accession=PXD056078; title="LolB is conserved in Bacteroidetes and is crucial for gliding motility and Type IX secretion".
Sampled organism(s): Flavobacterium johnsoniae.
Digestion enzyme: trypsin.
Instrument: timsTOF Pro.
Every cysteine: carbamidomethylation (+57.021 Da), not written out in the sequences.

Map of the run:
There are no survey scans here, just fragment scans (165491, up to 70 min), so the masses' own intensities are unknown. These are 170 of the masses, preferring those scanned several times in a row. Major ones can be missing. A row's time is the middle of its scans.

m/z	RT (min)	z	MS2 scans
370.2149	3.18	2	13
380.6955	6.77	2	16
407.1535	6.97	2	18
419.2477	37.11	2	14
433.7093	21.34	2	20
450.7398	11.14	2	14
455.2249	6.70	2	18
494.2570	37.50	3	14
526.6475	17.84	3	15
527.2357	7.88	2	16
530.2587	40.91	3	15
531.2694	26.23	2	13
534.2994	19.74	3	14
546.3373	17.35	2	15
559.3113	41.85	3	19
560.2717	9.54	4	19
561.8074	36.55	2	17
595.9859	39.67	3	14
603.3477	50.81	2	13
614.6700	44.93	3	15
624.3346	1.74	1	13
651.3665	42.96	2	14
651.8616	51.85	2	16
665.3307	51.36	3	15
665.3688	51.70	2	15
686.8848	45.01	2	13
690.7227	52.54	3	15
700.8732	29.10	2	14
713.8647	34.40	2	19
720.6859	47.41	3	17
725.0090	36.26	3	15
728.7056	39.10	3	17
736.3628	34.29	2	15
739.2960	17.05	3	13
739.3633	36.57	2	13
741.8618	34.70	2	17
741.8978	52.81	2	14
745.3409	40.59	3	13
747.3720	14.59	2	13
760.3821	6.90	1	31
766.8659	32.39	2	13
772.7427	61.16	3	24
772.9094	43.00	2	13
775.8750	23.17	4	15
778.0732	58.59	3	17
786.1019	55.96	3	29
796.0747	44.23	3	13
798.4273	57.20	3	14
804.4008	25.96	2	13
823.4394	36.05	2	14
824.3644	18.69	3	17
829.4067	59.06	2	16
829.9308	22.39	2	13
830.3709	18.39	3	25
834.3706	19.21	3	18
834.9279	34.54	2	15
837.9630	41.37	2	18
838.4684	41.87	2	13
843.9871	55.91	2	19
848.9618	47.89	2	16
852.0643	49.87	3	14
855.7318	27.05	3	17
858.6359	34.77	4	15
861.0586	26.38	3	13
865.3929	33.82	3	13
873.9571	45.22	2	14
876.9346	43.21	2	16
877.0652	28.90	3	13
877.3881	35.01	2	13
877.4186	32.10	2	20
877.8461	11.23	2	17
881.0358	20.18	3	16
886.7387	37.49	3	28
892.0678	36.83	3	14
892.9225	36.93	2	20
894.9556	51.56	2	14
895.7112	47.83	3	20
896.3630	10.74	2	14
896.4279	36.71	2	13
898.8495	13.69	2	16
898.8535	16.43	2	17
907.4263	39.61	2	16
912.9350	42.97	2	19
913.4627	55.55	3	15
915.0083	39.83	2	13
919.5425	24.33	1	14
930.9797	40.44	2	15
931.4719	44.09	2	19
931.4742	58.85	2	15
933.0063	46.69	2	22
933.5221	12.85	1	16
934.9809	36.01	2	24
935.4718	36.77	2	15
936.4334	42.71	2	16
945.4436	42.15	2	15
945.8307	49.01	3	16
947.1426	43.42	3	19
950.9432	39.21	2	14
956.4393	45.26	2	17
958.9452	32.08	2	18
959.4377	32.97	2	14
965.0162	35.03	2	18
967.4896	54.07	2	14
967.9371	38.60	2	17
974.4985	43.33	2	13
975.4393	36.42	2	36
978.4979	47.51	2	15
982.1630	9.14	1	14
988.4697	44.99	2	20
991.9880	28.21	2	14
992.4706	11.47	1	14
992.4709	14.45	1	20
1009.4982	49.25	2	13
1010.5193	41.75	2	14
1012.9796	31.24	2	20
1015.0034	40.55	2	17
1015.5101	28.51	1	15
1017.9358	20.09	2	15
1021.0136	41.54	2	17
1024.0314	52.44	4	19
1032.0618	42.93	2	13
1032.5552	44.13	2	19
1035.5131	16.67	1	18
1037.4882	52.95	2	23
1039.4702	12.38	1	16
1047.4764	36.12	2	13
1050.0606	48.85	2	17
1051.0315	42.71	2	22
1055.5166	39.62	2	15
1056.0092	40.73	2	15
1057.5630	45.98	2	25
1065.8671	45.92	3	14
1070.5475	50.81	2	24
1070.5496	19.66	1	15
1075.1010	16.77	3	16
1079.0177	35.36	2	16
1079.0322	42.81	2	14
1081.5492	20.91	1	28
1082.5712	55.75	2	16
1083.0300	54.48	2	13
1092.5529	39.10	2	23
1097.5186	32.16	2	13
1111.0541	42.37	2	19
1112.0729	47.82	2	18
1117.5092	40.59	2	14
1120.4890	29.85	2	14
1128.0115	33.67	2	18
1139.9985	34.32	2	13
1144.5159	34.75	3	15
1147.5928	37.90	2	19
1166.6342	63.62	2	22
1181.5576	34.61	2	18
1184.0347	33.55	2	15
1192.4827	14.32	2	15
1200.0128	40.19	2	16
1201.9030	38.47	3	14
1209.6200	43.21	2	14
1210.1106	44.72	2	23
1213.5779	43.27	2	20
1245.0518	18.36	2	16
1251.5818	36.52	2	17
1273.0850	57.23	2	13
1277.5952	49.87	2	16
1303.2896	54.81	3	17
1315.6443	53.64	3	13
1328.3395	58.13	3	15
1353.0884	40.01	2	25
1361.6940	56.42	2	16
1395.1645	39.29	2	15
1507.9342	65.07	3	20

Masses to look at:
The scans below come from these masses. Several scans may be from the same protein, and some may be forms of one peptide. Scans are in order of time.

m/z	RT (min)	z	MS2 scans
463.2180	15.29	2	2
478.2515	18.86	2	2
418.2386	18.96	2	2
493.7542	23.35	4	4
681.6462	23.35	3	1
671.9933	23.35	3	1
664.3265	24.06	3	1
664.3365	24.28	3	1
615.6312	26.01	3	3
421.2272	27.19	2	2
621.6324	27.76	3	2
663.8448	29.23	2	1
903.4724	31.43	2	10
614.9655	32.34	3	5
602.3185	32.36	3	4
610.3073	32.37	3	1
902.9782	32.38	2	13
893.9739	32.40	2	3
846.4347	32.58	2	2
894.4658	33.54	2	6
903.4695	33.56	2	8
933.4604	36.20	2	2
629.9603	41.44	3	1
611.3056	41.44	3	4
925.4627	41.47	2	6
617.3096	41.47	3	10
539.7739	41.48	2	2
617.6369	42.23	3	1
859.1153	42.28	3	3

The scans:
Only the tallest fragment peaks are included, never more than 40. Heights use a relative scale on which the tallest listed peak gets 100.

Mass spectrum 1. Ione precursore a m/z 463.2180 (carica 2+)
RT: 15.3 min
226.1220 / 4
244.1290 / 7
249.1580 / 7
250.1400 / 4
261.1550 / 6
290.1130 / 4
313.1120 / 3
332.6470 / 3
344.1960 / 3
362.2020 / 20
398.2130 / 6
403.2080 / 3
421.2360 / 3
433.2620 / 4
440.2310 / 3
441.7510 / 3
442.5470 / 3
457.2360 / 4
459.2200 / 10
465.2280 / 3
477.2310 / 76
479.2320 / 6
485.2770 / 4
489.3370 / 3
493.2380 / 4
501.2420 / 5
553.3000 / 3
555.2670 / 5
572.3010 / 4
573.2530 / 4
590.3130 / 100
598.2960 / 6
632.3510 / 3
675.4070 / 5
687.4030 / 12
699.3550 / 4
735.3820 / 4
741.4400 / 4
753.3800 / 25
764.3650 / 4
Putative IDs: {"GDYLDTNK": "99%"}
Protein: RagB/SusD domain protein (Fjoh_4815, A5FAF6)
Fragment annotation: y(2)-NH3 = 244.1290, y(2) = 261.1550, y(3)-H2O = 344.1960, y(3) = 362.2020, y(4)-H2O = 459.2200, y(4) = 477.2310, y(5)-H2O = 572.3010, y(5) = 590.3130, y(6) = 753.3800

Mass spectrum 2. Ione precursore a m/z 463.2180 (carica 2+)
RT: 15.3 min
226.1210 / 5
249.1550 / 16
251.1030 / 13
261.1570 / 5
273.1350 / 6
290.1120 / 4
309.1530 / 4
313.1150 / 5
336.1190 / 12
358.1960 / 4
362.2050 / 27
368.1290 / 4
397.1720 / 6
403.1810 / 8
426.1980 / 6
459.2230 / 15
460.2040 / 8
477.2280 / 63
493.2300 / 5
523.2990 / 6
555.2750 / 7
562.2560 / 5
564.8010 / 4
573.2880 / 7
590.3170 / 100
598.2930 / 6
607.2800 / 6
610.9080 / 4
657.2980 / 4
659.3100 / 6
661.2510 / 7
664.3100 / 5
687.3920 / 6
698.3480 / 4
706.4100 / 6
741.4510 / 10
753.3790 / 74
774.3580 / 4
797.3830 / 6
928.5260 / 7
The same precursor as scan 1 and at about the same time. Recurring here: scan 1's y(2), y(3), y(4), y(5) and y(6).
Putative IDs: {"GDYLDTNK": "99%"}
Protein: RagB/SusD domain protein (Fjoh_4815, A5FAF6)
Fragment annotation: y(2) = 261.1570, b(3) = 336.1190, y(3) = 362.2050, y(7)-NH3++ = 426.1980, y(4)-H2O = 459.2230, y(4)-NH3 = 460.2040, y(4) = 477.2280, internal YLDT = 493.2300, y(5)-NH3 = 573.2880, y(5) = 590.3170, y(6) = 753.3790

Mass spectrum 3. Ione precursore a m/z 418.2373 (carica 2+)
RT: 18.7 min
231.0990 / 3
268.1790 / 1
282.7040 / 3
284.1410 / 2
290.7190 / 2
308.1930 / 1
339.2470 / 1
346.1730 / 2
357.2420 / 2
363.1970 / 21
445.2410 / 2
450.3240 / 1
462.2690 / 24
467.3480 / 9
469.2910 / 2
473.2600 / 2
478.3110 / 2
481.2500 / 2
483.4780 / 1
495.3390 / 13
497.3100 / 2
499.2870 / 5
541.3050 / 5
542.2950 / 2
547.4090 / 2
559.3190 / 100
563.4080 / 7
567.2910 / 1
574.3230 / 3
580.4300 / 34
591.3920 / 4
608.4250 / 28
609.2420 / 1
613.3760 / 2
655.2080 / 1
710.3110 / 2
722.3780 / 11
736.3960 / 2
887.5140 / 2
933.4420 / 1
Putative IDs: {"IYPVSTR": "98%"}
Protein: RagB/SusD domain protein (Fjoh_4815, A5FAF6)
Fragment annotation: y(3)-NH3 = 346.1730, y(3) = 363.1970, y(4)-NH3 = 445.2410, y(4) = 462.2690, y(5)-H2O = 541.3050, b(5)-H2O = 542.2950, y(5) = 559.3190, y(6) = 722.3780

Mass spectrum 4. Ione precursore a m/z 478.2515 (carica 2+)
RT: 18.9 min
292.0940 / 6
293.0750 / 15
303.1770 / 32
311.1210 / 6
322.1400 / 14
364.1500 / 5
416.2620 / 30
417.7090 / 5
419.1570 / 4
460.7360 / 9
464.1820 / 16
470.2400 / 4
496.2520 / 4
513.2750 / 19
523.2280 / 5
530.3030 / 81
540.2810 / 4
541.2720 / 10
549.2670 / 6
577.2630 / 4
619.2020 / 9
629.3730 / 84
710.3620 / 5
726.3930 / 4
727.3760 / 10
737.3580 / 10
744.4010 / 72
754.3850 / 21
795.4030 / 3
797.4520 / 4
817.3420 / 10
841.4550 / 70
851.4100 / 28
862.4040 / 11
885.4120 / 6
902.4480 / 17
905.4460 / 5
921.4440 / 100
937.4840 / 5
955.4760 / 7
Putative IDs: {"NPDVNLGAR": "99%"}
Protein: RagB/SusD domain protein (Fjoh_4815, A5FAF6)
Fragment annotation: y(3) = 303.1770, y(4) = 416.2620, y(5)-NH3 = 513.2750, y(5) = 530.3030, y(6) = 629.3730, y(7)-H2O = 726.3930, y(7)-NH3 = 727.3760, y(7) = 744.4010, y(8) = 841.4550

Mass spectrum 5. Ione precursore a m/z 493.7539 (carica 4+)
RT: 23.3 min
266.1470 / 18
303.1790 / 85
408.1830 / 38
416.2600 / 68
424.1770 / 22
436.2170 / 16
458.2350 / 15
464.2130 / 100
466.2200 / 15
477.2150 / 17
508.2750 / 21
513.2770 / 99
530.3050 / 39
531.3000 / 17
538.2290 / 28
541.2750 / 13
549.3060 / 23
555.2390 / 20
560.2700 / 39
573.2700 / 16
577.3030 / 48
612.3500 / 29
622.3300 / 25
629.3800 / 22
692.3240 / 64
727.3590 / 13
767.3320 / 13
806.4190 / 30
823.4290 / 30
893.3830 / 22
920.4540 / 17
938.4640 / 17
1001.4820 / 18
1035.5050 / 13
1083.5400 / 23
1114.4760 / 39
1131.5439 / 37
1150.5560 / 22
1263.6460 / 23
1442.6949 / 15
Relative to scan 4, the neutral mass is about 1016.50 Da heavier. The peaks in common include scan 4's y(3), y(4), y(5) and y(6).
Putative IDs: {"KGDYLDTNKNPD(-h2o)VNLGAR": "75%", "KGDYLDT(-h2o)NKNPDVNLGAR": "10%"}
Protein: RagB/SusD domain protein (Fjoh_4815, A5FAF6)
Fragment annotation for the first candidate: y(3) = 303.1790, y(4) = 416.2600, a(4) = 436.2170, internal TNKN = 458.2350, b(4) = 464.2130, y(5)-NH3 = 513.2770, y(5) = 530.3050, a(5) = 549.3060, b(5)-NH3 = 560.2700, b(5) = 577.3030, y(6)-NH3 = 612.3500, y(6) = 629.3800, b(6) = 692.3240, y(8)-NH3 = 806.4190, y(8) = 823.4290, y(9)-NH3 = 920.4540, b(9) = 1035.5050, b(10)-H2O = 1131.5439, y(12)-NH3 = 1263.6460, b(13) = 1442.6949

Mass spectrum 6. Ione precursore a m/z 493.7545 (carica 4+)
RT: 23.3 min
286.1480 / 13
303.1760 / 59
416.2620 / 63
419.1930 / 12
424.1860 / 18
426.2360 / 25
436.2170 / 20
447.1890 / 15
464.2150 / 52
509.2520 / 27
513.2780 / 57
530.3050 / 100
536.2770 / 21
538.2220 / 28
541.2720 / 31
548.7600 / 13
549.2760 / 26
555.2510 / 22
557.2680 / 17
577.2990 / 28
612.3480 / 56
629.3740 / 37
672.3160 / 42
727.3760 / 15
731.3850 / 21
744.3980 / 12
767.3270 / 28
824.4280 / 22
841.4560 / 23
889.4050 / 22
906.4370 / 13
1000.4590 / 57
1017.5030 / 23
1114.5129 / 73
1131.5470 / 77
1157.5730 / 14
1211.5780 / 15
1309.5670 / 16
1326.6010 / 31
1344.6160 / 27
Compared with scan 4, the neutral mass is about 1016.50 Da heavier. The peaks in common include scan 4's y(3), y(4), y(5), y(6), y(7) and y(8).
Putative IDs: {"KGDYLDT(-h2o)NKNPDVNLGAR": "50%", "KGDYLD(-h2o)TNKNPDVNLGAR": "35%"}
Protein: RagB/SusD domain protein (Fjoh_4815, A5FAF6)
Fragment annotation for the first candidate: y(3)-NH3 = 286.1480, y(3) = 303.1760, y(4) = 416.2620, a(4) = 436.2170, b(4)-NH3 = 447.1890, b(4) = 464.2150, b(9)++ = 509.2520, y(5)-NH3 = 513.2780, y(5) = 530.3050, b(5) = 577.2990, y(6)-NH3 = 612.3480, y(6) = 629.3740, b(12)++ = 672.3160, y(7)-NH3 = 727.3760, y(7) = 744.3980, y(8)-NH3 = 824.4280, y(8) = 841.4560, b(8) = 889.4050, b(9) = 1017.5030, b(10)-NH3 = 1114.5129, b(10) = 1131.5470, b(11)-NH3 = 1211.5780, b(12)-NH3 = 1326.6010

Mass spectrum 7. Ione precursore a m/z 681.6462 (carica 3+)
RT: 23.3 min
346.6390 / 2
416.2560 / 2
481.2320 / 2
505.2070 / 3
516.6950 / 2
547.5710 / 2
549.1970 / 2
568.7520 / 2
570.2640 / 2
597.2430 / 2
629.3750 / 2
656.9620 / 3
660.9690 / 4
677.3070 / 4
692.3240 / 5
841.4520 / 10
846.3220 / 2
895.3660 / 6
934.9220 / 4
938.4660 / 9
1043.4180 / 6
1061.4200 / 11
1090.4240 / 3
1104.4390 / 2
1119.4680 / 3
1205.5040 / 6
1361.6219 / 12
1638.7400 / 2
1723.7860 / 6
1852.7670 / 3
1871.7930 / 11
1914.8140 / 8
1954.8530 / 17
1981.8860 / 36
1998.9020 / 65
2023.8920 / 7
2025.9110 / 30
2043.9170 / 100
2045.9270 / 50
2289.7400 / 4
Putative IDs: {"KGDYLDTNKNPDVNLGAR plus an iron(III) ion in place of three protons (+52.911 Da), site not determined": "40%"}
Protein: RagB/SusD domain protein (Fjoh_4815, A5FAF6), if the peptide is right
Fragment annotation: y(4) = 416.2560, y(10)++ = 568.7520, y(6) = 629.3750, b(6) = 692.3240, y(10)-NH3 = 1119.4680, y(17) = 1914.8140

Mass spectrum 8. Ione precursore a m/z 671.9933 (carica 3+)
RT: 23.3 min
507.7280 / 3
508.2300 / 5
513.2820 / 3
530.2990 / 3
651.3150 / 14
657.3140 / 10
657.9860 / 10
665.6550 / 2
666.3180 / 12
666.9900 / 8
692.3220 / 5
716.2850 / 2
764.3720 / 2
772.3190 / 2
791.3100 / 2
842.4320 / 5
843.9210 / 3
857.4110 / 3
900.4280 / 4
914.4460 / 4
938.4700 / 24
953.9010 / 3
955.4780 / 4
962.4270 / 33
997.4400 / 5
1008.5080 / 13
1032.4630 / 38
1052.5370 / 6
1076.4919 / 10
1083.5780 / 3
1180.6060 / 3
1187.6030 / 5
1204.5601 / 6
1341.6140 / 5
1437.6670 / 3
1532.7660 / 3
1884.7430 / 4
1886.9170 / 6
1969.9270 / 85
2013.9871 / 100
Putative IDs: {"KGDYLDTNKNPDVNLGAR, carrying an aluminium ion in place of three protons (+23.958 Da) at an undetermined site": "40%"}
Protein: RagB/SusD domain protein (Fjoh_4815, A5FAF6), if the peptide is right
Fragment annotation: y(5)-NH3 = 513.2820, y(5) = 530.2990, prec-NH3+++ = 666.3180, b(6) = 716.2850, y(15)++ = 857.4110, y(9)-NH3 = 938.4700, y(9) = 955.4780, y(10) = 1083.5780, y(11)-NH3 = 1180.6060, y(13) = 1437.6670, y(14)-H2O = 1532.7660

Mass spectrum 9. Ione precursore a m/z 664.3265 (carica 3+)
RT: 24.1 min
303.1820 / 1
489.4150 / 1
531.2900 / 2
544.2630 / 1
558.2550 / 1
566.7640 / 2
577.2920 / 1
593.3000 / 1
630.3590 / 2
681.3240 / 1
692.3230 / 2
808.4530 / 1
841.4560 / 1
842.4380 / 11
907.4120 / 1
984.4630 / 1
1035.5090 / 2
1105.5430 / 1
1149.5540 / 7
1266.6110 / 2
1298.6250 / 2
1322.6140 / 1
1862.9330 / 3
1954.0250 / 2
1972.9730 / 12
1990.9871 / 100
Putative IDs: {"KGDYLDTNKNPDVN(deam)LGAR": "85%"}
Protein: RagB/SusD domain protein (Fjoh_4815, A5FAF6)
Fragment annotation: y(3) = 303.1820, y(5) = 531.2900, b(10)-NH3++ = 566.7640, b(5) = 577.2920, y(6) = 630.3590, b(12)++ = 681.3240, b(6) = 692.3230, y(8) = 842.4380, b(8) = 907.4120, b(9) = 1035.5090, b(10) = 1149.5540, prec = 1990.9871

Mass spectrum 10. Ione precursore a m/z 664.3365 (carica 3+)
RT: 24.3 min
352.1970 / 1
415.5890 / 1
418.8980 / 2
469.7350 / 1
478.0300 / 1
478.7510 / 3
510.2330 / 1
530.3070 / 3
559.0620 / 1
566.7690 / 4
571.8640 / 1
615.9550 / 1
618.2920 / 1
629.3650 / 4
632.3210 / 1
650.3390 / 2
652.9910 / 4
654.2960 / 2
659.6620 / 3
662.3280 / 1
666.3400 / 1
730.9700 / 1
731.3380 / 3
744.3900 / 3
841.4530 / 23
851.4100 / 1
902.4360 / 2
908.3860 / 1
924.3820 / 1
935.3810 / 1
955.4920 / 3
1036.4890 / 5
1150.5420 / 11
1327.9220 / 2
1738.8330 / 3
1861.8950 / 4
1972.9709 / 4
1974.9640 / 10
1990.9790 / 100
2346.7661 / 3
Relative to scan 4, the neutral mass is about 1035.50 Da heavier. Recurring here: scan 4's y(5), y(6), y(7) and y(8).
Putative IDs: {"KGDYLDTN(deam)KNPDVNLGAR": "85%"}
Protein: RagB/SusD domain protein (Fjoh_4815, A5FAF6)
Fragment annotation: y(9)-NH3++ = 469.7350, b(9)-NH3++ = 510.2330, y(5) = 530.3070, b(10)-H2O++ = 566.7690, y(6) = 629.3650, y(12)++ = 650.3390, b(13)++ = 731.3380, y(7) = 744.3900, y(8) = 841.4530, b(8) = 908.3860, y(9) = 955.4920, b(9) = 1036.4890, b(10) = 1150.5420, prec = 1990.9790

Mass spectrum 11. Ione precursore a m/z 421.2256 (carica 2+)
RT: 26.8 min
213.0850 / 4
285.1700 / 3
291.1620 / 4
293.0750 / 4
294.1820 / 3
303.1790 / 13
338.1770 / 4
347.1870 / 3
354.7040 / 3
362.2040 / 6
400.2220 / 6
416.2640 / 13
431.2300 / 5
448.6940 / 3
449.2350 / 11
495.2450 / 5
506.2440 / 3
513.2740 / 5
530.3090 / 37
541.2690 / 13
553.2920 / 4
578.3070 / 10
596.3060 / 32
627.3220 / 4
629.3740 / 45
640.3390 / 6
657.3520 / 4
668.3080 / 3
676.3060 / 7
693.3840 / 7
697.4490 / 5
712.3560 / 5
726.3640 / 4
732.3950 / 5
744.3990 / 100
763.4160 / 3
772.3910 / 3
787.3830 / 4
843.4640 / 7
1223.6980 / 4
Relative to scan 4, the neutral mass is about 114.05 Da lighter. Recurring here: that scan's y(3), y(4), y(5), y(6) and y(7).
Putative IDs: {"PDVNLGAR": "90%"}
Protein: RagB/SusD domain protein (Fjoh_4815, A5FAF6)
Fragment annotation: b(2) = 213.0850, y(3)-H2O = 285.1700, y(3) = 303.1790, y(4) = 416.2640, y(5)-NH3 = 513.2740, y(5) = 530.3090, b(6) = 596.3060, y(6) = 629.3740, y(7) = 744.3990

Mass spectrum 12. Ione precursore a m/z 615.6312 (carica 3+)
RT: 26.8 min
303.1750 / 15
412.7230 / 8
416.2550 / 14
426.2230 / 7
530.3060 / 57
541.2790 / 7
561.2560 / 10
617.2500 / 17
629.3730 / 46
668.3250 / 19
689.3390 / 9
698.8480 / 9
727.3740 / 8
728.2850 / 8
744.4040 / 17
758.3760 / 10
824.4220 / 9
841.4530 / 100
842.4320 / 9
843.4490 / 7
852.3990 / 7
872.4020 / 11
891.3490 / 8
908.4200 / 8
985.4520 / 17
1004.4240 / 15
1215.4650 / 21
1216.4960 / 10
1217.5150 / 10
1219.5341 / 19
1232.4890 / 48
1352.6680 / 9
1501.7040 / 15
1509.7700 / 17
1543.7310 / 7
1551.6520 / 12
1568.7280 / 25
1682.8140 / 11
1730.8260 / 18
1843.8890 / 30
Putative IDs: {"GDYLDTN(-nh3)KNPDVNLGAR": "35%", "GDYLDTNKN(-nh3)PDVNLGAR": "35%"}
Protein: RagB/SusD domain protein (Fjoh_4815, A5FAF6), if the peptide is right
Fragment annotation for the first candidate: y(3) = 303.1750, y(8)-NH3++ = 412.7230, y(4) = 416.2550, y(5) = 530.3060, y(6) = 629.3730, y(13)++ = 698.8480, y(7)-NH3 = 727.3740, y(7) = 744.4040, y(8)-NH3 = 824.4220, y(8) = 841.4530, b(9) = 1004.4240, b(11) = 1216.4960, y(14) = 1509.7700

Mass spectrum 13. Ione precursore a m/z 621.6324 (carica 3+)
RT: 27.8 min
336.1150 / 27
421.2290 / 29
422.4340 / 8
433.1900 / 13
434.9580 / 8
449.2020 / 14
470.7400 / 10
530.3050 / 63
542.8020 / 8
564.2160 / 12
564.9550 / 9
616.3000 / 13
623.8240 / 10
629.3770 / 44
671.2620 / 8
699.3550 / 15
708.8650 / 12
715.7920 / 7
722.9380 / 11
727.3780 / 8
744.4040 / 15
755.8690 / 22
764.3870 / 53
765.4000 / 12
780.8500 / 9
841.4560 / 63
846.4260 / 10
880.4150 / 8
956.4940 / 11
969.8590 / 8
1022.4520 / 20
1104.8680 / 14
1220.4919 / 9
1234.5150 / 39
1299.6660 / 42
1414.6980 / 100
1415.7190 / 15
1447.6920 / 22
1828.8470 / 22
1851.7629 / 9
Relative to scan 10, the neutral mass is about 128.11 Da lighter. The peaks in common include scan 10's y(5), y(6), y(7) and y(8). Moved by the same mass: that scan's b(10) to 1022.4520 (b(9) here).
Putative IDs: {"GDYLDTNKN(deam)PDVNLGAR": "75%", "GDYLDTN(deam)KNPDVNLGAR": "20%"}
Protein: RagB/SusD domain protein (Fjoh_4815, A5FAF6)
Fragment annotation for the first candidate: b(3) = 336.1150, y(8)++ = 421.2290, b(4) = 449.2020, y(5) = 530.3050, y(6) = 629.3770, y(7)-NH3 = 727.3780, y(7) = 744.4040, y(14)-NH3++ = 755.8690, y(14)++ = 764.3870, b(14)++ = 780.8500, y(8) = 841.4560, y(9) = 956.4940, b(9) = 1022.4520, b(11) = 1234.5150, y(12) = 1299.6660, y(13) = 1414.6980

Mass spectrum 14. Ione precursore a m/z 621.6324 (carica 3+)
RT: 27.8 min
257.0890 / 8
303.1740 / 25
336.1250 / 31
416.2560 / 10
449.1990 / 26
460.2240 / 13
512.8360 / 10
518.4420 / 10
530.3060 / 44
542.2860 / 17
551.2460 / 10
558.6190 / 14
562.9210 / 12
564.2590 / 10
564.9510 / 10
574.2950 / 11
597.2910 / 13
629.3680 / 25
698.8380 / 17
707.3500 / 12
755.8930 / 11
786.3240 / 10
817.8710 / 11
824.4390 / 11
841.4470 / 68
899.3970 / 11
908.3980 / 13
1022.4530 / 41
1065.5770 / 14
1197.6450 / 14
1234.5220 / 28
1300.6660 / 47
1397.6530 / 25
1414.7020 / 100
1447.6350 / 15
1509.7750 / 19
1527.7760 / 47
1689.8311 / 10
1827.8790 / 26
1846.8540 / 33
Compared with scan 10, this peptide measures about 128.11 Da lighter. The peaks in common include that scan's y(5), y(6) and y(8). Moved by the same mass: that scan's b(10) to 1022.4530 (b(9) here).
Putative IDs: {"GDYLDTN(deam)KNPDVNLGAR": "60%", "GDYLDTNKN(deam)PDVNLGAR": "20%"}
Protein: RagB/SusD domain protein (Fjoh_4815, A5FAF6), if the peptide is right
Fragment annotation for the first candidate: y(3) = 303.1740, b(3) = 336.1250, y(4) = 416.2560, b(4) = 449.1990, y(5) = 530.3060, b(10)-H2O++ = 551.2460, y(6) = 629.3680, y(13)-H2O++ = 698.8380, y(14)-NH3++ = 755.8930, y(8)-NH3 = 824.4390, y(8) = 841.4470, b(8) = 908.3980, b(9) = 1022.4530, y(10)-H2O = 1065.5770, b(11) = 1234.5220, y(13)-NH3 = 1397.6530, y(13) = 1414.7020, b(13) = 1447.6350, y(14)-H2O = 1509.7750, y(14) = 1527.7760

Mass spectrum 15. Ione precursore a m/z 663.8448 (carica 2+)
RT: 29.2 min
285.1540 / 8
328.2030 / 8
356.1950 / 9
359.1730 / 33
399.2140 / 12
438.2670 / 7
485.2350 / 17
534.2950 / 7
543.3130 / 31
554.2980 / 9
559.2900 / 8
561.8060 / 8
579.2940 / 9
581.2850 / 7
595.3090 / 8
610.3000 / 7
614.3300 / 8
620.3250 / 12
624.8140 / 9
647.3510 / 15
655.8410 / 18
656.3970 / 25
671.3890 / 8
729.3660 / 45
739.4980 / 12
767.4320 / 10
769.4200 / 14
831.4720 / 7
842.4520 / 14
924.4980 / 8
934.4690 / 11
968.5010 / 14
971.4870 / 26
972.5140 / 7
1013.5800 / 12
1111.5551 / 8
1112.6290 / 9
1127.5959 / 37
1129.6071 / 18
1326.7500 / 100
Putative IDs: {"AQGVELKQNPGW": "99%"}
Protein: RagB/SusD domain protein (Fjoh_4815, A5FAF6)
Fragment annotation: internal QGV = 285.1540, b(4) = 356.1950, y(3) = 359.1730, b(5) = 485.2350, b(11)++ = 561.8060, b(6)-NH3 = 581.2850, y(6) = 729.3660, y(7) = 842.4520, b(9) = 968.5010, y(8) = 971.4870, y(10) = 1127.5959

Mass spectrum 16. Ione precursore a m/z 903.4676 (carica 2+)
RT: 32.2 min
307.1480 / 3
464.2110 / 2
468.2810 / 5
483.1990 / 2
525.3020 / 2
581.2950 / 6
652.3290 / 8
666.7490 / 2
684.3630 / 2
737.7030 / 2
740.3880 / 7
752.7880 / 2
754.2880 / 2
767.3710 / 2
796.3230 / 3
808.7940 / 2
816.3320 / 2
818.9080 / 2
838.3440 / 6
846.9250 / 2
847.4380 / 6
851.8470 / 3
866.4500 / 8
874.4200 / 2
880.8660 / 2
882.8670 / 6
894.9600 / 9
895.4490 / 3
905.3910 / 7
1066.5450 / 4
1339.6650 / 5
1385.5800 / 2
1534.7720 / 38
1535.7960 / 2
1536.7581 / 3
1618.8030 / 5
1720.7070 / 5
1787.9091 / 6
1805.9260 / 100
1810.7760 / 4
Putative IDs: {"IGTPVGSQTVVDAN(deam)GYVK": "65%"}
Protein: RagB/SusD domain protein (Fjoh_4815, A5FAF6), if the peptide is right
Fragment annotation: b(5) = 468.2810, b(6) = 525.3020, y(5) = 581.2950, y(6) = 652.3290, b(8) = 740.3880, y(17)++ = 846.9250, prec-NH3++ = 894.9600, y(10) = 1066.5450, y(15) = 1534.7720, y(16)-NH3 = 1618.8030, prec = 1805.9260

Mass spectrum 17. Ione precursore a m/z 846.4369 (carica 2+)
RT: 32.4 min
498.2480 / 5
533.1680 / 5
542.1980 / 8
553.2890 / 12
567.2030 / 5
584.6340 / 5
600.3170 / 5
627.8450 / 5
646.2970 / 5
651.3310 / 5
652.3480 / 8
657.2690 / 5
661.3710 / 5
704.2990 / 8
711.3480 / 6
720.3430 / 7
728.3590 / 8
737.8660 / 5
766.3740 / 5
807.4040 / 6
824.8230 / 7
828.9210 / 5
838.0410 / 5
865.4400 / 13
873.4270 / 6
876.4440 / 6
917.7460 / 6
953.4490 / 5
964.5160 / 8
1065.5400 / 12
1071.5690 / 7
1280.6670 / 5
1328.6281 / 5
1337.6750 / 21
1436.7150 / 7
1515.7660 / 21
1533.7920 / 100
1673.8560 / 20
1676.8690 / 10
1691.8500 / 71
Putative IDs: {"GTPVGSQTVVDANGYVK": "99%"}
Protein: RagB/SusD domain protein (Fjoh_4815, A5FAF6)
Fragment annotation: b(8) = 728.3590, y(7) = 766.3740, y(8) = 865.4400, y(9) = 964.5160, y(10) = 1065.5400, y(12) = 1280.6670, y(13) = 1337.6750, y(14) = 1436.7150, y(15)-H2O = 1515.7660, y(15) = 1533.7920

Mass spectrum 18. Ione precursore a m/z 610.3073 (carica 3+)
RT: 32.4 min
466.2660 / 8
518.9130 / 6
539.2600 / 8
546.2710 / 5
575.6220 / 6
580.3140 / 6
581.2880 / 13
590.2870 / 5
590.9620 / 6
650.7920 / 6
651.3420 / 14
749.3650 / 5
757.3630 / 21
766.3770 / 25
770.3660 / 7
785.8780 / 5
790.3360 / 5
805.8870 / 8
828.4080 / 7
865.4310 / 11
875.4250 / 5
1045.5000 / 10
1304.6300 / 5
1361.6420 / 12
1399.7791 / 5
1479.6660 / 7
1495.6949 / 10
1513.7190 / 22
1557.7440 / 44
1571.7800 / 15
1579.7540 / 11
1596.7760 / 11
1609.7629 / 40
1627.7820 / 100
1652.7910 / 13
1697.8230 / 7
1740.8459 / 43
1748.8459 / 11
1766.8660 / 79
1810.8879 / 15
Putative IDs: {"IGTPVGSQTVVDANGYVK, carrying an aluminium ion in place of three protons (+23.958 Da) at an undetermined site": "40%"}
Protein: RagB/SusD domain protein (Fjoh_4815, A5FAF6), if the peptide is right
Fragment annotation: y(4) = 466.2660, y(5) = 580.3140, y(6) = 651.3420, y(15)-H2O++ = 770.3660, y(7) = 790.3360, y(12) = 1304.6300, y(13) = 1361.6420, y(15) = 1557.7440, y(17)-H2O = 1697.8230

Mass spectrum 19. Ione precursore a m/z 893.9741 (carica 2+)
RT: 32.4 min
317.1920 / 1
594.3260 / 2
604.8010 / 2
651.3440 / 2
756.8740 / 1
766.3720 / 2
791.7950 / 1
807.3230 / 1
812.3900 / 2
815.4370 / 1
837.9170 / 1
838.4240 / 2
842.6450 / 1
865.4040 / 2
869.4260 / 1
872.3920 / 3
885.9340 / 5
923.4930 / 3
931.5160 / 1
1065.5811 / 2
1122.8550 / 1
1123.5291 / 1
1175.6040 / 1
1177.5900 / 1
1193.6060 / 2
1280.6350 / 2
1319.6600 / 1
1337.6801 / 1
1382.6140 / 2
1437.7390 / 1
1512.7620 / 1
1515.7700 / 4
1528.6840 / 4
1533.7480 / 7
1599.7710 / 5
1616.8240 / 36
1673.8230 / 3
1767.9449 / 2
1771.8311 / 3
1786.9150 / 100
Putative IDs: unknown

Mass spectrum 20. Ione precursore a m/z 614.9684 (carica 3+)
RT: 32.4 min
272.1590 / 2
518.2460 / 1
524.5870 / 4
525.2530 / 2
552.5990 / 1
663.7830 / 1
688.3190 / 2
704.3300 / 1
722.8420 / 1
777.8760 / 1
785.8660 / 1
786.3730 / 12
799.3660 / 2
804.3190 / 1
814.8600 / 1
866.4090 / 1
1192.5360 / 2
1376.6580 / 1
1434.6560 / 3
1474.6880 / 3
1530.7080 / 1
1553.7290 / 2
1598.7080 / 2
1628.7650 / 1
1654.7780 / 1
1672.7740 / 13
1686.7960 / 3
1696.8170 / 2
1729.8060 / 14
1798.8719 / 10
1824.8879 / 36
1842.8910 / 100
Putative IDs: {"IGTPVGSQTVVDANGYVK with a calcium ion in place of two protons (+37.947 Da); the site is not settled": "90%"}
Protein: RagB/SusD domain protein (Fjoh_4815, A5FAF6)
Fragment annotation: b(3) = 272.1590, y(15)+++ = 524.5870, y(13)++ = 688.3190, y(15)++ = 786.3730, y(7) = 804.3190, b(12) = 1192.5360, b(15) = 1434.6560, y(14) = 1474.6880, y(15)-H2O = 1553.7290, y(16)-H2O = 1654.7780, y(16) = 1672.7740, b(17) = 1696.8170, y(17) = 1729.8060, prec = 1842.8910

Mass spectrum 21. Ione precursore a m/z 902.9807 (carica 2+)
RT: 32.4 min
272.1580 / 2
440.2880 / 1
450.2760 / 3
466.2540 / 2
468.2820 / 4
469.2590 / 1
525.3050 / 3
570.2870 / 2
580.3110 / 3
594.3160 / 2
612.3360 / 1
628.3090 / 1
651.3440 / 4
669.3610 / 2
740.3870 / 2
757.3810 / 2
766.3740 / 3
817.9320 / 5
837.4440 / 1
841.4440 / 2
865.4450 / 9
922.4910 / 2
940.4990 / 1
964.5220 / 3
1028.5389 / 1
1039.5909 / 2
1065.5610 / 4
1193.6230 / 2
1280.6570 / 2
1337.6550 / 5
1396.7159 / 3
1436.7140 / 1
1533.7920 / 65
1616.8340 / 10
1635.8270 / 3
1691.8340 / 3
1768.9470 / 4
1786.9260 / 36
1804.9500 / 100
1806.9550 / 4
Compared with scan 20, the neutral mass is about 37.94 Da lighter. Recurring here: scan 20's b(3). Shifted by that mass: scan 20's b(15) to 1396.7159, y(7) to 766.3740, y(17) to 1691.8340.
Putative IDs: {"IGTPVGSQTVVDANGYVK": "99%"}
Protein: RagB/SusD domain protein (Fjoh_4815, A5FAF6)
Fragment annotation: b(3) = 272.1580, a(5) = 440.2880, b(5)-H2O = 450.2760, b(5) = 468.2820, b(6) = 525.3050, internal PVGSQT = 570.2870, y(5) = 580.3110, b(7)-H2O = 594.3160, b(7) = 612.3360, y(6) = 651.3440, b(8) = 740.3870, y(7) = 766.3740, y(16)++ = 817.9320, y(17)-H2O++ = 837.4440, b(9) = 841.4440, y(8) = 865.4450, b(10)-H2O = 922.4910, b(10) = 940.4990, y(9) = 964.5220, b(11) = 1039.5909, y(10) = 1065.5610, y(11) = 1193.6230, y(12) = 1280.6570, y(13) = 1337.6550, b(15) = 1396.7159, y(14) = 1436.7140, y(15) = 1533.7920, y(16)-H2O = 1616.8340, y(17) = 1691.8340, prec = 1804.9500

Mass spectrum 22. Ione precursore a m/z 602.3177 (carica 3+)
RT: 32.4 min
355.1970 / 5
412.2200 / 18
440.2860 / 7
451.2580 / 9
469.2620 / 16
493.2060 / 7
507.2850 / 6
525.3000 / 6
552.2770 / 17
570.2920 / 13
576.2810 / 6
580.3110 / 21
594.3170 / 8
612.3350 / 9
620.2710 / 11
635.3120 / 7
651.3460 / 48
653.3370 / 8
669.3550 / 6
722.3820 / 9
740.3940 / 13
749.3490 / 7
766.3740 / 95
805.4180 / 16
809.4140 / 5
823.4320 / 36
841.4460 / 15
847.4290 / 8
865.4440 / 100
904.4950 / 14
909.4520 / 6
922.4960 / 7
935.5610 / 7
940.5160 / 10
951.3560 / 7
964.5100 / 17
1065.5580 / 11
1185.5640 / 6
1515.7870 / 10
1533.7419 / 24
The same neutral mass as scan 21, at another charge and at about the same time. The peaks in common include scan 21's b(9), b(10), y(5), y(6), y(7), y(8), y(9) and y(10).
Putative IDs: {"IGTPVGSQTVVDANGYVK": "90%"}
Protein: RagB/SusD domain protein (Fjoh_4815, A5FAF6)
Fragment annotation: internal GTPV = 355.1970, b(6) = 525.3000, internal PVGSQT = 570.2920, y(5) = 580.3110, b(7) = 612.3350, y(6) = 651.3460, b(8)-H2O = 722.3820, b(8) = 740.3940, y(7)-NH3 = 749.3490, y(7) = 766.3740, y(16)-NH3++ = 809.4140, b(9)-H2O = 823.4320, b(9) = 841.4460, y(8)-H2O = 847.4290, y(8) = 865.4440, b(10)-H2O = 922.4960, b(10) = 940.5160, y(9) = 964.5100, y(10) = 1065.5580, y(15)-H2O = 1515.7870

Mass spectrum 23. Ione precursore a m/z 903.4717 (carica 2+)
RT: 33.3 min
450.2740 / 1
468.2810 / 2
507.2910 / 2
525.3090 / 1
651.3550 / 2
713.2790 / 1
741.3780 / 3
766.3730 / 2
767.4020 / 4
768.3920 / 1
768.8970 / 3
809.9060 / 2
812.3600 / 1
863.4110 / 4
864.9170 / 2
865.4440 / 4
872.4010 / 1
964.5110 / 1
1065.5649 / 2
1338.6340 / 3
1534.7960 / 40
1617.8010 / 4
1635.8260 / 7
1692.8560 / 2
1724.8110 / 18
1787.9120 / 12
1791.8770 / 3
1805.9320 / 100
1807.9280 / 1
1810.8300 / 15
Against scan 21, the neutral mass is about 0.98 Da heavier. Shared peaks include that scan's b(5), b(6), y(6), y(7), y(8), y(9) and y(10). Moved by the same mass: scan 21's b(8) to 741.3780, y(13) to 1338.6340, y(15) to 1534.7960.
Putative IDs: {"IGTPVGSQ(deam)TVVDANGYVK": "95%"}
Protein: RagB/SusD domain protein (Fjoh_4815, A5FAF6)
Fragment annotation: b(5)-H2O = 450.2740, b(5) = 468.2810, b(6)-H2O = 507.2910, b(6) = 525.3090, y(6) = 651.3550, b(8) = 741.3780, y(7) = 766.3730, y(16)-NH3++ = 809.9060, y(8) = 865.4440, y(9) = 964.5110, y(10) = 1065.5649, y(13) = 1338.6340, y(15) = 1534.7960, y(16)-H2O = 1617.8010, y(16) = 1635.8260, y(17) = 1692.8560, prec = 1805.9320

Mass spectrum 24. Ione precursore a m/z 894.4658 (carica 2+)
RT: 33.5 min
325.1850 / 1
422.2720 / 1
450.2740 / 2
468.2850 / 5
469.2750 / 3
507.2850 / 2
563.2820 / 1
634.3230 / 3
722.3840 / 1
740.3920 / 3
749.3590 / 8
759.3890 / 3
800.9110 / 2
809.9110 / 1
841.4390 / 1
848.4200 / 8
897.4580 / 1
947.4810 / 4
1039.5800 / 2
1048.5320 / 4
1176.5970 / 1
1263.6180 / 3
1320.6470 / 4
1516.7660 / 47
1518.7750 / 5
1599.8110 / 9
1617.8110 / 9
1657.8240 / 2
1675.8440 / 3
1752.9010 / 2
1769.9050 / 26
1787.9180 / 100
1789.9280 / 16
Relative to scan 22, this peptide measures about 17.01 Da lighter. Shared peaks include that scan's b(8) and b(9). Moved by the same mass: that scan's y(6) to 634.3230, y(7) to 749.3590, y(8) to 848.4200, y(9) to 947.4810, y(10) to 1048.5320.
Putative IDs: {"IGTPVGSQTVVDAN(-nh3)GYVK": "70%"}
Protein: RagB/SusD domain protein (Fjoh_4815, A5FAF6), if the peptide is right
Fragment annotation: b(5)-H2O = 450.2740, b(5) = 468.2850, b(6)-H2O = 507.2850, y(5) = 563.2820, y(6) = 634.3230, b(8)-H2O = 722.3840, b(8) = 740.3920, y(7) = 749.3590, y(16)-NH3++ = 800.9110, b(9) = 841.4390, y(8) = 848.4200, y(9) = 947.4810, b(11) = 1039.5800, y(10) = 1048.5320, y(11) = 1176.5970, y(12) = 1263.6180, y(13) = 1320.6470, y(15) = 1516.7660, y(16)-H2O = 1599.8110, y(16) = 1617.8110, y(17)-NH3 = 1657.8240, prec = 1787.9180

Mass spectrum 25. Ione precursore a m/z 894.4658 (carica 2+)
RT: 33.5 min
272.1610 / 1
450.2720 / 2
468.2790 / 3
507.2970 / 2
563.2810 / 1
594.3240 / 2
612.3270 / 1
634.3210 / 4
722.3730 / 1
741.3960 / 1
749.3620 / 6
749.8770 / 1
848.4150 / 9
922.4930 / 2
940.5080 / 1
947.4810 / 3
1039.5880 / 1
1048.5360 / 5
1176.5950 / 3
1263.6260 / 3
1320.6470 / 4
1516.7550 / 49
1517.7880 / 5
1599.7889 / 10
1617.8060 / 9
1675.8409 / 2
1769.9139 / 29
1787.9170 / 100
Compared with scan 22, the neutral mass is about 17.01 Da lighter. The peaks in common include scan 22's b(7) and b(10). Moved by the same mass: that scan's y(6) to 634.3210, y(8) to 848.4150, y(9) to 947.4810, y(10) to 1048.5360.
Putative IDs: {"IGTPVGSQTVVDAN(-nh3)GYVK": "70%"}
Protein: RagB/SusD domain protein (Fjoh_4815, A5FAF6), if the peptide is right
Fragment annotation: b(3) = 272.1610, b(5)-H2O = 450.2720, b(5) = 468.2790, b(6)-H2O = 507.2970, y(5) = 563.2810, b(7)-H2O = 594.3240, b(7) = 612.3270, y(6) = 634.3210, b(8)-H2O = 722.3730, y(15)-H2O++ = 749.8770, y(8) = 848.4150, b(10)-H2O = 922.4930, b(10) = 940.5080, y(9) = 947.4810, b(11) = 1039.5880, y(10) = 1048.5360, y(11) = 1176.5950, y(12) = 1263.6260, y(13) = 1320.6470, y(15) = 1516.7550, y(16)-H2O = 1599.7889, y(16) = 1617.8060, prec = 1787.9170

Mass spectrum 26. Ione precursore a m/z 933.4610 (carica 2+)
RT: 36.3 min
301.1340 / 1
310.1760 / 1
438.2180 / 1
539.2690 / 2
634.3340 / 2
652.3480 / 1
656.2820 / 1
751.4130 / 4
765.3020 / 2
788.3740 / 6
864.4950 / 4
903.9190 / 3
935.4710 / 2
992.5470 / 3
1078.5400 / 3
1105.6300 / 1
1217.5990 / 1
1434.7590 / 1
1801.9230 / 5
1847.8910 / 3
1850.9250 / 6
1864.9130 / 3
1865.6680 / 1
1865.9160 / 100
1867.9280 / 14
Putative IDs: {"HYLM(ox)NIPTNDIDLYK": "60%"}
Protein: RagB/SusD domain protein (Fjoh_4815, A5FAF6), if the peptide is right
Fragment annotation: b(2) = 301.1340, y(2) = 310.1760, y(5)-NH3 = 634.3340, b(6) = 788.3740, y(9) = 1078.5400, prec = 1865.9160

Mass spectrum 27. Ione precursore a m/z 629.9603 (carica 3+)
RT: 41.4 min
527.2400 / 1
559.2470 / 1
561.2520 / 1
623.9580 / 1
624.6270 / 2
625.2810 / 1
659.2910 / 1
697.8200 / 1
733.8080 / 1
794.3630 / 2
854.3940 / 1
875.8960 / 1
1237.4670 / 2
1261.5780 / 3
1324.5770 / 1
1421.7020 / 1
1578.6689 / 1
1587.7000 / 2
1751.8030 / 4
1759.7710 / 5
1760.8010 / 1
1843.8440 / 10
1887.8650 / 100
Putative IDs: {"HYLMNIPTNDIDLYK plus a calcium ion in place of two protons (+37.947 Da), site not determined": "40%"}
Protein: RagB/SusD domain protein (Fjoh_4815, A5FAF6), if the peptide is right
Fragment annotation: b(4)-H2O = 527.2400, prec-H2O+++ = 623.9580, b(5) = 659.2910, y(13)++ = 794.3630, y(14)++ = 875.8960, b(13) = 1578.6689, prec = 1887.8650

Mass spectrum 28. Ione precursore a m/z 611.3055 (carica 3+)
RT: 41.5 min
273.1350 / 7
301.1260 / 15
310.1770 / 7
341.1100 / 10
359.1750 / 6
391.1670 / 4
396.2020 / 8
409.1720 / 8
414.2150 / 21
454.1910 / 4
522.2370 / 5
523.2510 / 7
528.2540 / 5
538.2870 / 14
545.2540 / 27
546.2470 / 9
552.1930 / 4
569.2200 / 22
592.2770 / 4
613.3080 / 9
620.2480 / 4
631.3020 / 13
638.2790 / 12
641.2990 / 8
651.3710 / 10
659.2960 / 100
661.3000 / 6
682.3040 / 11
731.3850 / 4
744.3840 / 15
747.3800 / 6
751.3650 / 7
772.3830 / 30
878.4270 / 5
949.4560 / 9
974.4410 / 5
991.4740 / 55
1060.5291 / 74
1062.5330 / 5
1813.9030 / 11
Putative IDs: {"HYLMNIPT(-h2o)NDIDLYK": "50%", "HYLMNIPTND(-h2o)IDLYK": "35%"}
Protein: RagB/SusD domain protein (Fjoh_4815, A5FAF6)
Fragment annotation for the first candidate: b(4)++ = 273.1350, b(2) = 301.1260, y(2) = 310.1770, internal LMN = 359.1750, b(3)-H2O = 396.2020, b(3) = 414.2150, internal YLMN = 522.2370, internal PT(-h2o)NDI = 523.2510, y(4) = 538.2870, b(4) = 545.2540, a(5) = 631.3020, internal PT(-h2o)NDID = 638.2790, y(5) = 651.3710, b(5) = 659.2960, a(6) = 744.3840, b(6) = 772.3830, y(9) = 1060.5291

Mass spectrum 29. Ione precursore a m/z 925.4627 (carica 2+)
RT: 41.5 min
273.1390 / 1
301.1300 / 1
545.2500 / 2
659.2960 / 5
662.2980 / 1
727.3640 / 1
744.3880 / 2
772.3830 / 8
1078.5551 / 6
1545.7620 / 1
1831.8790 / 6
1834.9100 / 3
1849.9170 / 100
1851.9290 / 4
Putative IDs: {"HYLMNIPTNDIDLYK": "90%"}
Protein: RagB/SusD domain protein (Fjoh_4815, A5FAF6)
Fragment annotation: a(2) = 273.1390, b(2) = 301.1300, b(4) = 545.2500, b(5) = 659.2960, a(6) = 744.3880, b(6) = 772.3830, y(9) = 1078.5551, prec = 1849.9170

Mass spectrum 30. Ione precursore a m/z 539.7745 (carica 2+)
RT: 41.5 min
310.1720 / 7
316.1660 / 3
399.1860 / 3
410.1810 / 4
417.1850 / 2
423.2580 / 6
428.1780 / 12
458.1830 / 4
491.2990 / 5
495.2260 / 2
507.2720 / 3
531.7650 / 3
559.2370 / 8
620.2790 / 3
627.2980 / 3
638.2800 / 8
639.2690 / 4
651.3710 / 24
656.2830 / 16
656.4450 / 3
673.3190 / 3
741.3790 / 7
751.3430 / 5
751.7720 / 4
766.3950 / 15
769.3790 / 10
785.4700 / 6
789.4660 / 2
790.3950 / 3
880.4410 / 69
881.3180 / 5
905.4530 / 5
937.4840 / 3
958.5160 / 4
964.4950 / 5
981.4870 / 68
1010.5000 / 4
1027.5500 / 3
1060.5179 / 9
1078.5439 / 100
Putative IDs: {"PTNDIDLYK": "99%"}
Protein: RagB/SusD domain protein (Fjoh_4815, A5FAF6)
Fragment annotation: y(2) = 310.1720, y(3) = 423.2580, b(4) = 428.1780, b(6)-H2O = 638.2800, b(6)-NH3 = 639.2690, y(5) = 651.3710, b(6) = 656.2830, a(7) = 741.3790, y(6) = 766.3950, b(7) = 769.3790, y(7) = 880.4410, y(8) = 981.4870, prec = 1078.5439

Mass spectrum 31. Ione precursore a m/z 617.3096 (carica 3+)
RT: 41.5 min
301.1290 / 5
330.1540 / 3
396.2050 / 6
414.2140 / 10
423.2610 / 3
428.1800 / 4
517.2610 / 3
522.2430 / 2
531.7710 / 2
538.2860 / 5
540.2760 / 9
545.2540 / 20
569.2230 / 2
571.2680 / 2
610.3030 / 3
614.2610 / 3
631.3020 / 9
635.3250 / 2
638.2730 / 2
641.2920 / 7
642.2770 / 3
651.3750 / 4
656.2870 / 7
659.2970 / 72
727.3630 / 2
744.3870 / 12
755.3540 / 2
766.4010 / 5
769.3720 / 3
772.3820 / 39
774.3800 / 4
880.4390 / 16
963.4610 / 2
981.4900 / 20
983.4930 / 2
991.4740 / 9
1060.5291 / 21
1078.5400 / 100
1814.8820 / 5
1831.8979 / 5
Same neutral mass as scan 29, at another charge and at about the same time. Recurring here: scan 29's b(2), b(4), b(5), b(6) and y(9).
Putative IDs: {"HYLMNIPTNDIDLYK": "99%"}
Protein: RagB/SusD domain protein (Fjoh_4815, A5FAF6)
Fragment annotation: b(2) = 301.1290, b(5)++ = 330.1540, b(3)-H2O = 396.2050, b(3) = 414.2140, y(3) = 423.2610, internal PTND = 428.1800, a(4) = 517.2610, y(4) = 538.2860, b(4) = 545.2540, a(5) = 631.3020, b(5)-H2O = 641.2920, b(5)-NH3 = 642.2770, y(5) = 651.3750, internal PTNDID = 656.2870, b(5) = 659.2970, a(6) = 744.3870, b(6)-NH3 = 755.3540, y(6) = 766.4010, b(6) = 772.3820, y(7) = 880.4390, y(8) = 981.4900, y(9)-H2O = 1060.5291, y(9) = 1078.5400

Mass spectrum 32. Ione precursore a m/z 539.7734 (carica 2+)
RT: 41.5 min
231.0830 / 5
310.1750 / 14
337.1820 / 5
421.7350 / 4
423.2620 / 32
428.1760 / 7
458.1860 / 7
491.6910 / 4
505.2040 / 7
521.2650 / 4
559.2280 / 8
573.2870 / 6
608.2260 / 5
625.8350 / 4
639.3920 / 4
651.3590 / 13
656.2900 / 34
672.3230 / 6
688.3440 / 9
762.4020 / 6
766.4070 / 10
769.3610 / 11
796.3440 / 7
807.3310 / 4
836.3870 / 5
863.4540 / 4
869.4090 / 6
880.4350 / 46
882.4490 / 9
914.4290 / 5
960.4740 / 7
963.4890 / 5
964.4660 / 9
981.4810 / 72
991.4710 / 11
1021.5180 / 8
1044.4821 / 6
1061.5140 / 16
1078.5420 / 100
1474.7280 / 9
The same precursor as scan 30 and at about the same time. Shared peaks include scan 30's b(6), b(7), y(2), y(3), y(5), y(6), y(7) and y(8).
Putative IDs: {"PTNDIDLYK": "99%"}
Protein: RagB/SusD domain protein (Fjoh_4815, A5FAF6)
Fragment annotation: y(2) = 310.1750, y(3) = 423.2620, b(4) = 428.1760, internal NDID = 458.1860, y(4)-NH3 = 521.2650, y(5) = 651.3590, b(6) = 656.2900, y(6) = 766.4070, b(7) = 769.3610, y(7) = 880.4350, b(8)-H2O = 914.4290, y(8)-H2O = 963.4890, y(8)-NH3 = 964.4660, y(8) = 981.4810, prec = 1078.5420

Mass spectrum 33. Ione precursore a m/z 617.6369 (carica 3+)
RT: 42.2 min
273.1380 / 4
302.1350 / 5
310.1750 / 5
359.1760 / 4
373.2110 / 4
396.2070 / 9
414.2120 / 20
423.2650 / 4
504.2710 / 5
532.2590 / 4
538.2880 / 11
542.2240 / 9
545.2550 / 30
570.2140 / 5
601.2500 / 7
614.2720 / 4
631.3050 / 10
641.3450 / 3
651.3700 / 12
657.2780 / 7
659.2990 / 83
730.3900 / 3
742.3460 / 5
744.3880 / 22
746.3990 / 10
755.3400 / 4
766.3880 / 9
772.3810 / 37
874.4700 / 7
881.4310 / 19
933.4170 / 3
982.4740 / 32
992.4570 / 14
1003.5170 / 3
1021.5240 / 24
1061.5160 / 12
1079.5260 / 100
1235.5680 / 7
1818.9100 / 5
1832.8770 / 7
Relative to scan 29, this peptide measures about 0.98 Da heavier. Shared peaks include scan 29's b(4), b(5) and b(6). Moved by the same mass: scan 29's y(9) to 1079.5260.
Putative IDs: {"HYLMNIPTN(deam)DIDLYK": "99%"}
Protein: RagB/SusD domain protein (Fjoh_4815, A5FAF6)
Fragment annotation: a(2) = 273.1380, y(2) = 310.1750, internal LMN = 359.1760, b(3)-H2O = 396.2070, b(3) = 414.2120, y(3) = 423.2650, y(4) = 538.2880, b(4) = 545.2550, a(5) = 631.3050, y(5) = 651.3700, internal PTN(deam)DID = 657.2780, b(5) = 659.2990, a(6) = 744.3880, y(6) = 766.3880, b(6) = 772.3810, y(7) = 881.4310, y(8) = 982.4740, y(9)-H2O = 1061.5160, y(9) = 1079.5260

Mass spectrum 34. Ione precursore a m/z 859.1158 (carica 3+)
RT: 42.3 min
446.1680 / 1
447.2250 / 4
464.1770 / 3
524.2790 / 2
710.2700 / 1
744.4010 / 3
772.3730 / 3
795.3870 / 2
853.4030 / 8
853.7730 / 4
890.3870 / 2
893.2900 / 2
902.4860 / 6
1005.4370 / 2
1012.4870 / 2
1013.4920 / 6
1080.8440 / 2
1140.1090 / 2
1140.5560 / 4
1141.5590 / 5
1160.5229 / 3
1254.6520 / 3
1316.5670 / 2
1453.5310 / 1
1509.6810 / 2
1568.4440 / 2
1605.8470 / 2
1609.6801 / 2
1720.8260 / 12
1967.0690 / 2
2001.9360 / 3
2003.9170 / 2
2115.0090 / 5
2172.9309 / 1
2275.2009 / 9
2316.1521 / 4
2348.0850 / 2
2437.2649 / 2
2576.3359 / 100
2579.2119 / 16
Putative IDs: {"HYLMNIPTNDIDLYKAQGVELK": "60%"}
Protein: RagB/SusD domain protein (Fjoh_4815, A5FAF6), if the peptide is right
Fragment annotation: b(6) = 772.3730, y(16)++ = 902.4860, y(14) = 1605.8470, y(20) = 2275.2009, b(20) = 2316.1521

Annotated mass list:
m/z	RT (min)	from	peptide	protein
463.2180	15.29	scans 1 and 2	GDYLDTNK	RagB/SusD domain protein (A5FAF6)
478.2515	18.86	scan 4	NPDVNLGAR	RagB/SusD domain protein (A5FAF6)
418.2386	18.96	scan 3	IYPVSTR	RagB/SusD domain protein (A5FAF6)
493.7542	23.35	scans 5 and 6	KGDYLDTNKNPD(-h2o)VNLGAR (site uncertain)	RagB/SusD domain protein (A5FAF6)
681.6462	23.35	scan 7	KGDYLDTNKNPDVNLGAR, carrying an iron(III) ion in place of three protons (+52.911 Da) at an undetermined site (only a guess)	RagB/SusD domain protein (A5FAF6), if the peptide is right
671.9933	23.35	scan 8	KGDYLDTNKNPDVNLGAR plus an aluminium ion in place of three protons (+23.958 Da), site not determined (only a guess)	RagB/SusD domain protein (A5FAF6), if the peptide is right
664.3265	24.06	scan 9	KGDYLDTNKNPDVN(deam)LGAR	RagB/SusD domain protein (A5FAF6)
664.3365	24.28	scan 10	KGDYLDTN(deam)KNPDVNLGAR	RagB/SusD domain protein (A5FAF6)
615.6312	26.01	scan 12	GDYLDTN(-nh3)KNPDVNLGAR (only a guess)	RagB/SusD domain protein (A5FAF6), if the peptide is right
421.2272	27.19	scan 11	PDVNLGAR	RagB/SusD domain protein (A5FAF6)
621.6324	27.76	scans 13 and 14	GDYLDTNKN(deam)PDVNLGAR (site uncertain)	RagB/SusD domain protein (A5FAF6)
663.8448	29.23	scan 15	AQGVELKQNPGW	RagB/SusD domain protein (A5FAF6)
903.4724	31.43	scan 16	IGTPVGSQTVVDAN(deam)GYVK (uncertain)	RagB/SusD domain protein (A5FAF6), if the peptide is right
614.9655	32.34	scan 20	IGTPVGSQTVVDANGYVK with a calcium ion in place of two protons (+37.947 Da); the site is not settled	RagB/SusD domain protein (A5FAF6)
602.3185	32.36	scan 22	IGTPVGSQTVVDANGYVK	RagB/SusD domain protein (A5FAF6)
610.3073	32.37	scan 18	IGTPVGSQTVVDANGYVK plus an aluminium ion in place of three protons (+23.958 Da), site not determined (only a guess)	RagB/SusD domain protein (A5FAF6), if the peptide is right
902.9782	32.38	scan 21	IGTPVGSQTVVDANGYVK	RagB/SusD domain protein (A5FAF6)
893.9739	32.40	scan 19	no label	-
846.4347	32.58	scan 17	GTPVGSQTVVDANGYVK	RagB/SusD domain protein (A5FAF6)
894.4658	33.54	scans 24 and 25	IGTPVGSQTVVDAN(-nh3)GYVK (uncertain)	RagB/SusD domain protein (A5FAF6), if the peptide is right
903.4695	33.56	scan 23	IGTPVGSQ(deam)TVVDANGYVK	RagB/SusD domain protein (A5FAF6)
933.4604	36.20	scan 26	HYLM(ox)NIPTNDIDLYK (uncertain)	RagB/SusD domain protein (A5FAF6), if the peptide is right
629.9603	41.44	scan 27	HYLMNIPTNDIDLYK with a calcium ion in place of two protons (+37.947 Da) (unlocalised) (only a guess)	RagB/SusD domain protein (A5FAF6), if the peptide is right
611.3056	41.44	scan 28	HYLMNIPT(-h2o)NDIDLYK (site uncertain)	RagB/SusD domain protein (A5FAF6)
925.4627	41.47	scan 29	HYLMNIPTNDIDLYK	RagB/SusD domain protein (A5FAF6)
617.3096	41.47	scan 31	HYLMNIPTNDIDLYK	RagB/SusD domain protein (A5FAF6)
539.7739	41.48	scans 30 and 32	PTNDIDLYK	RagB/SusD domain protein (A5FAF6)
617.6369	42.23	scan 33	HYLMNIPTN(deam)DIDLYK	RagB/SusD domain protein (A5FAF6)
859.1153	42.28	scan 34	HYLMNIPTNDIDLYKAQGVELK (uncertain)	RagB/SusD domain protein (A5FAF6), if the peptide is right

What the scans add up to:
- Scans 1, 2, 3, 4, 5, 6, 9, 10, 11, 13, 15, 17, 20, 21, 22, 23, 28, 29, 30, 31, 32 and 33: 11 peptides of RagB/SusD domain protein (Fjoh_4815, A5FAF6). These scans cover residues 503-545 and 551-577 of its 577 residues. Scans 7, 8, 12, 14, 16, 18, 24, 25, 26, 27 and 34 may belong here too.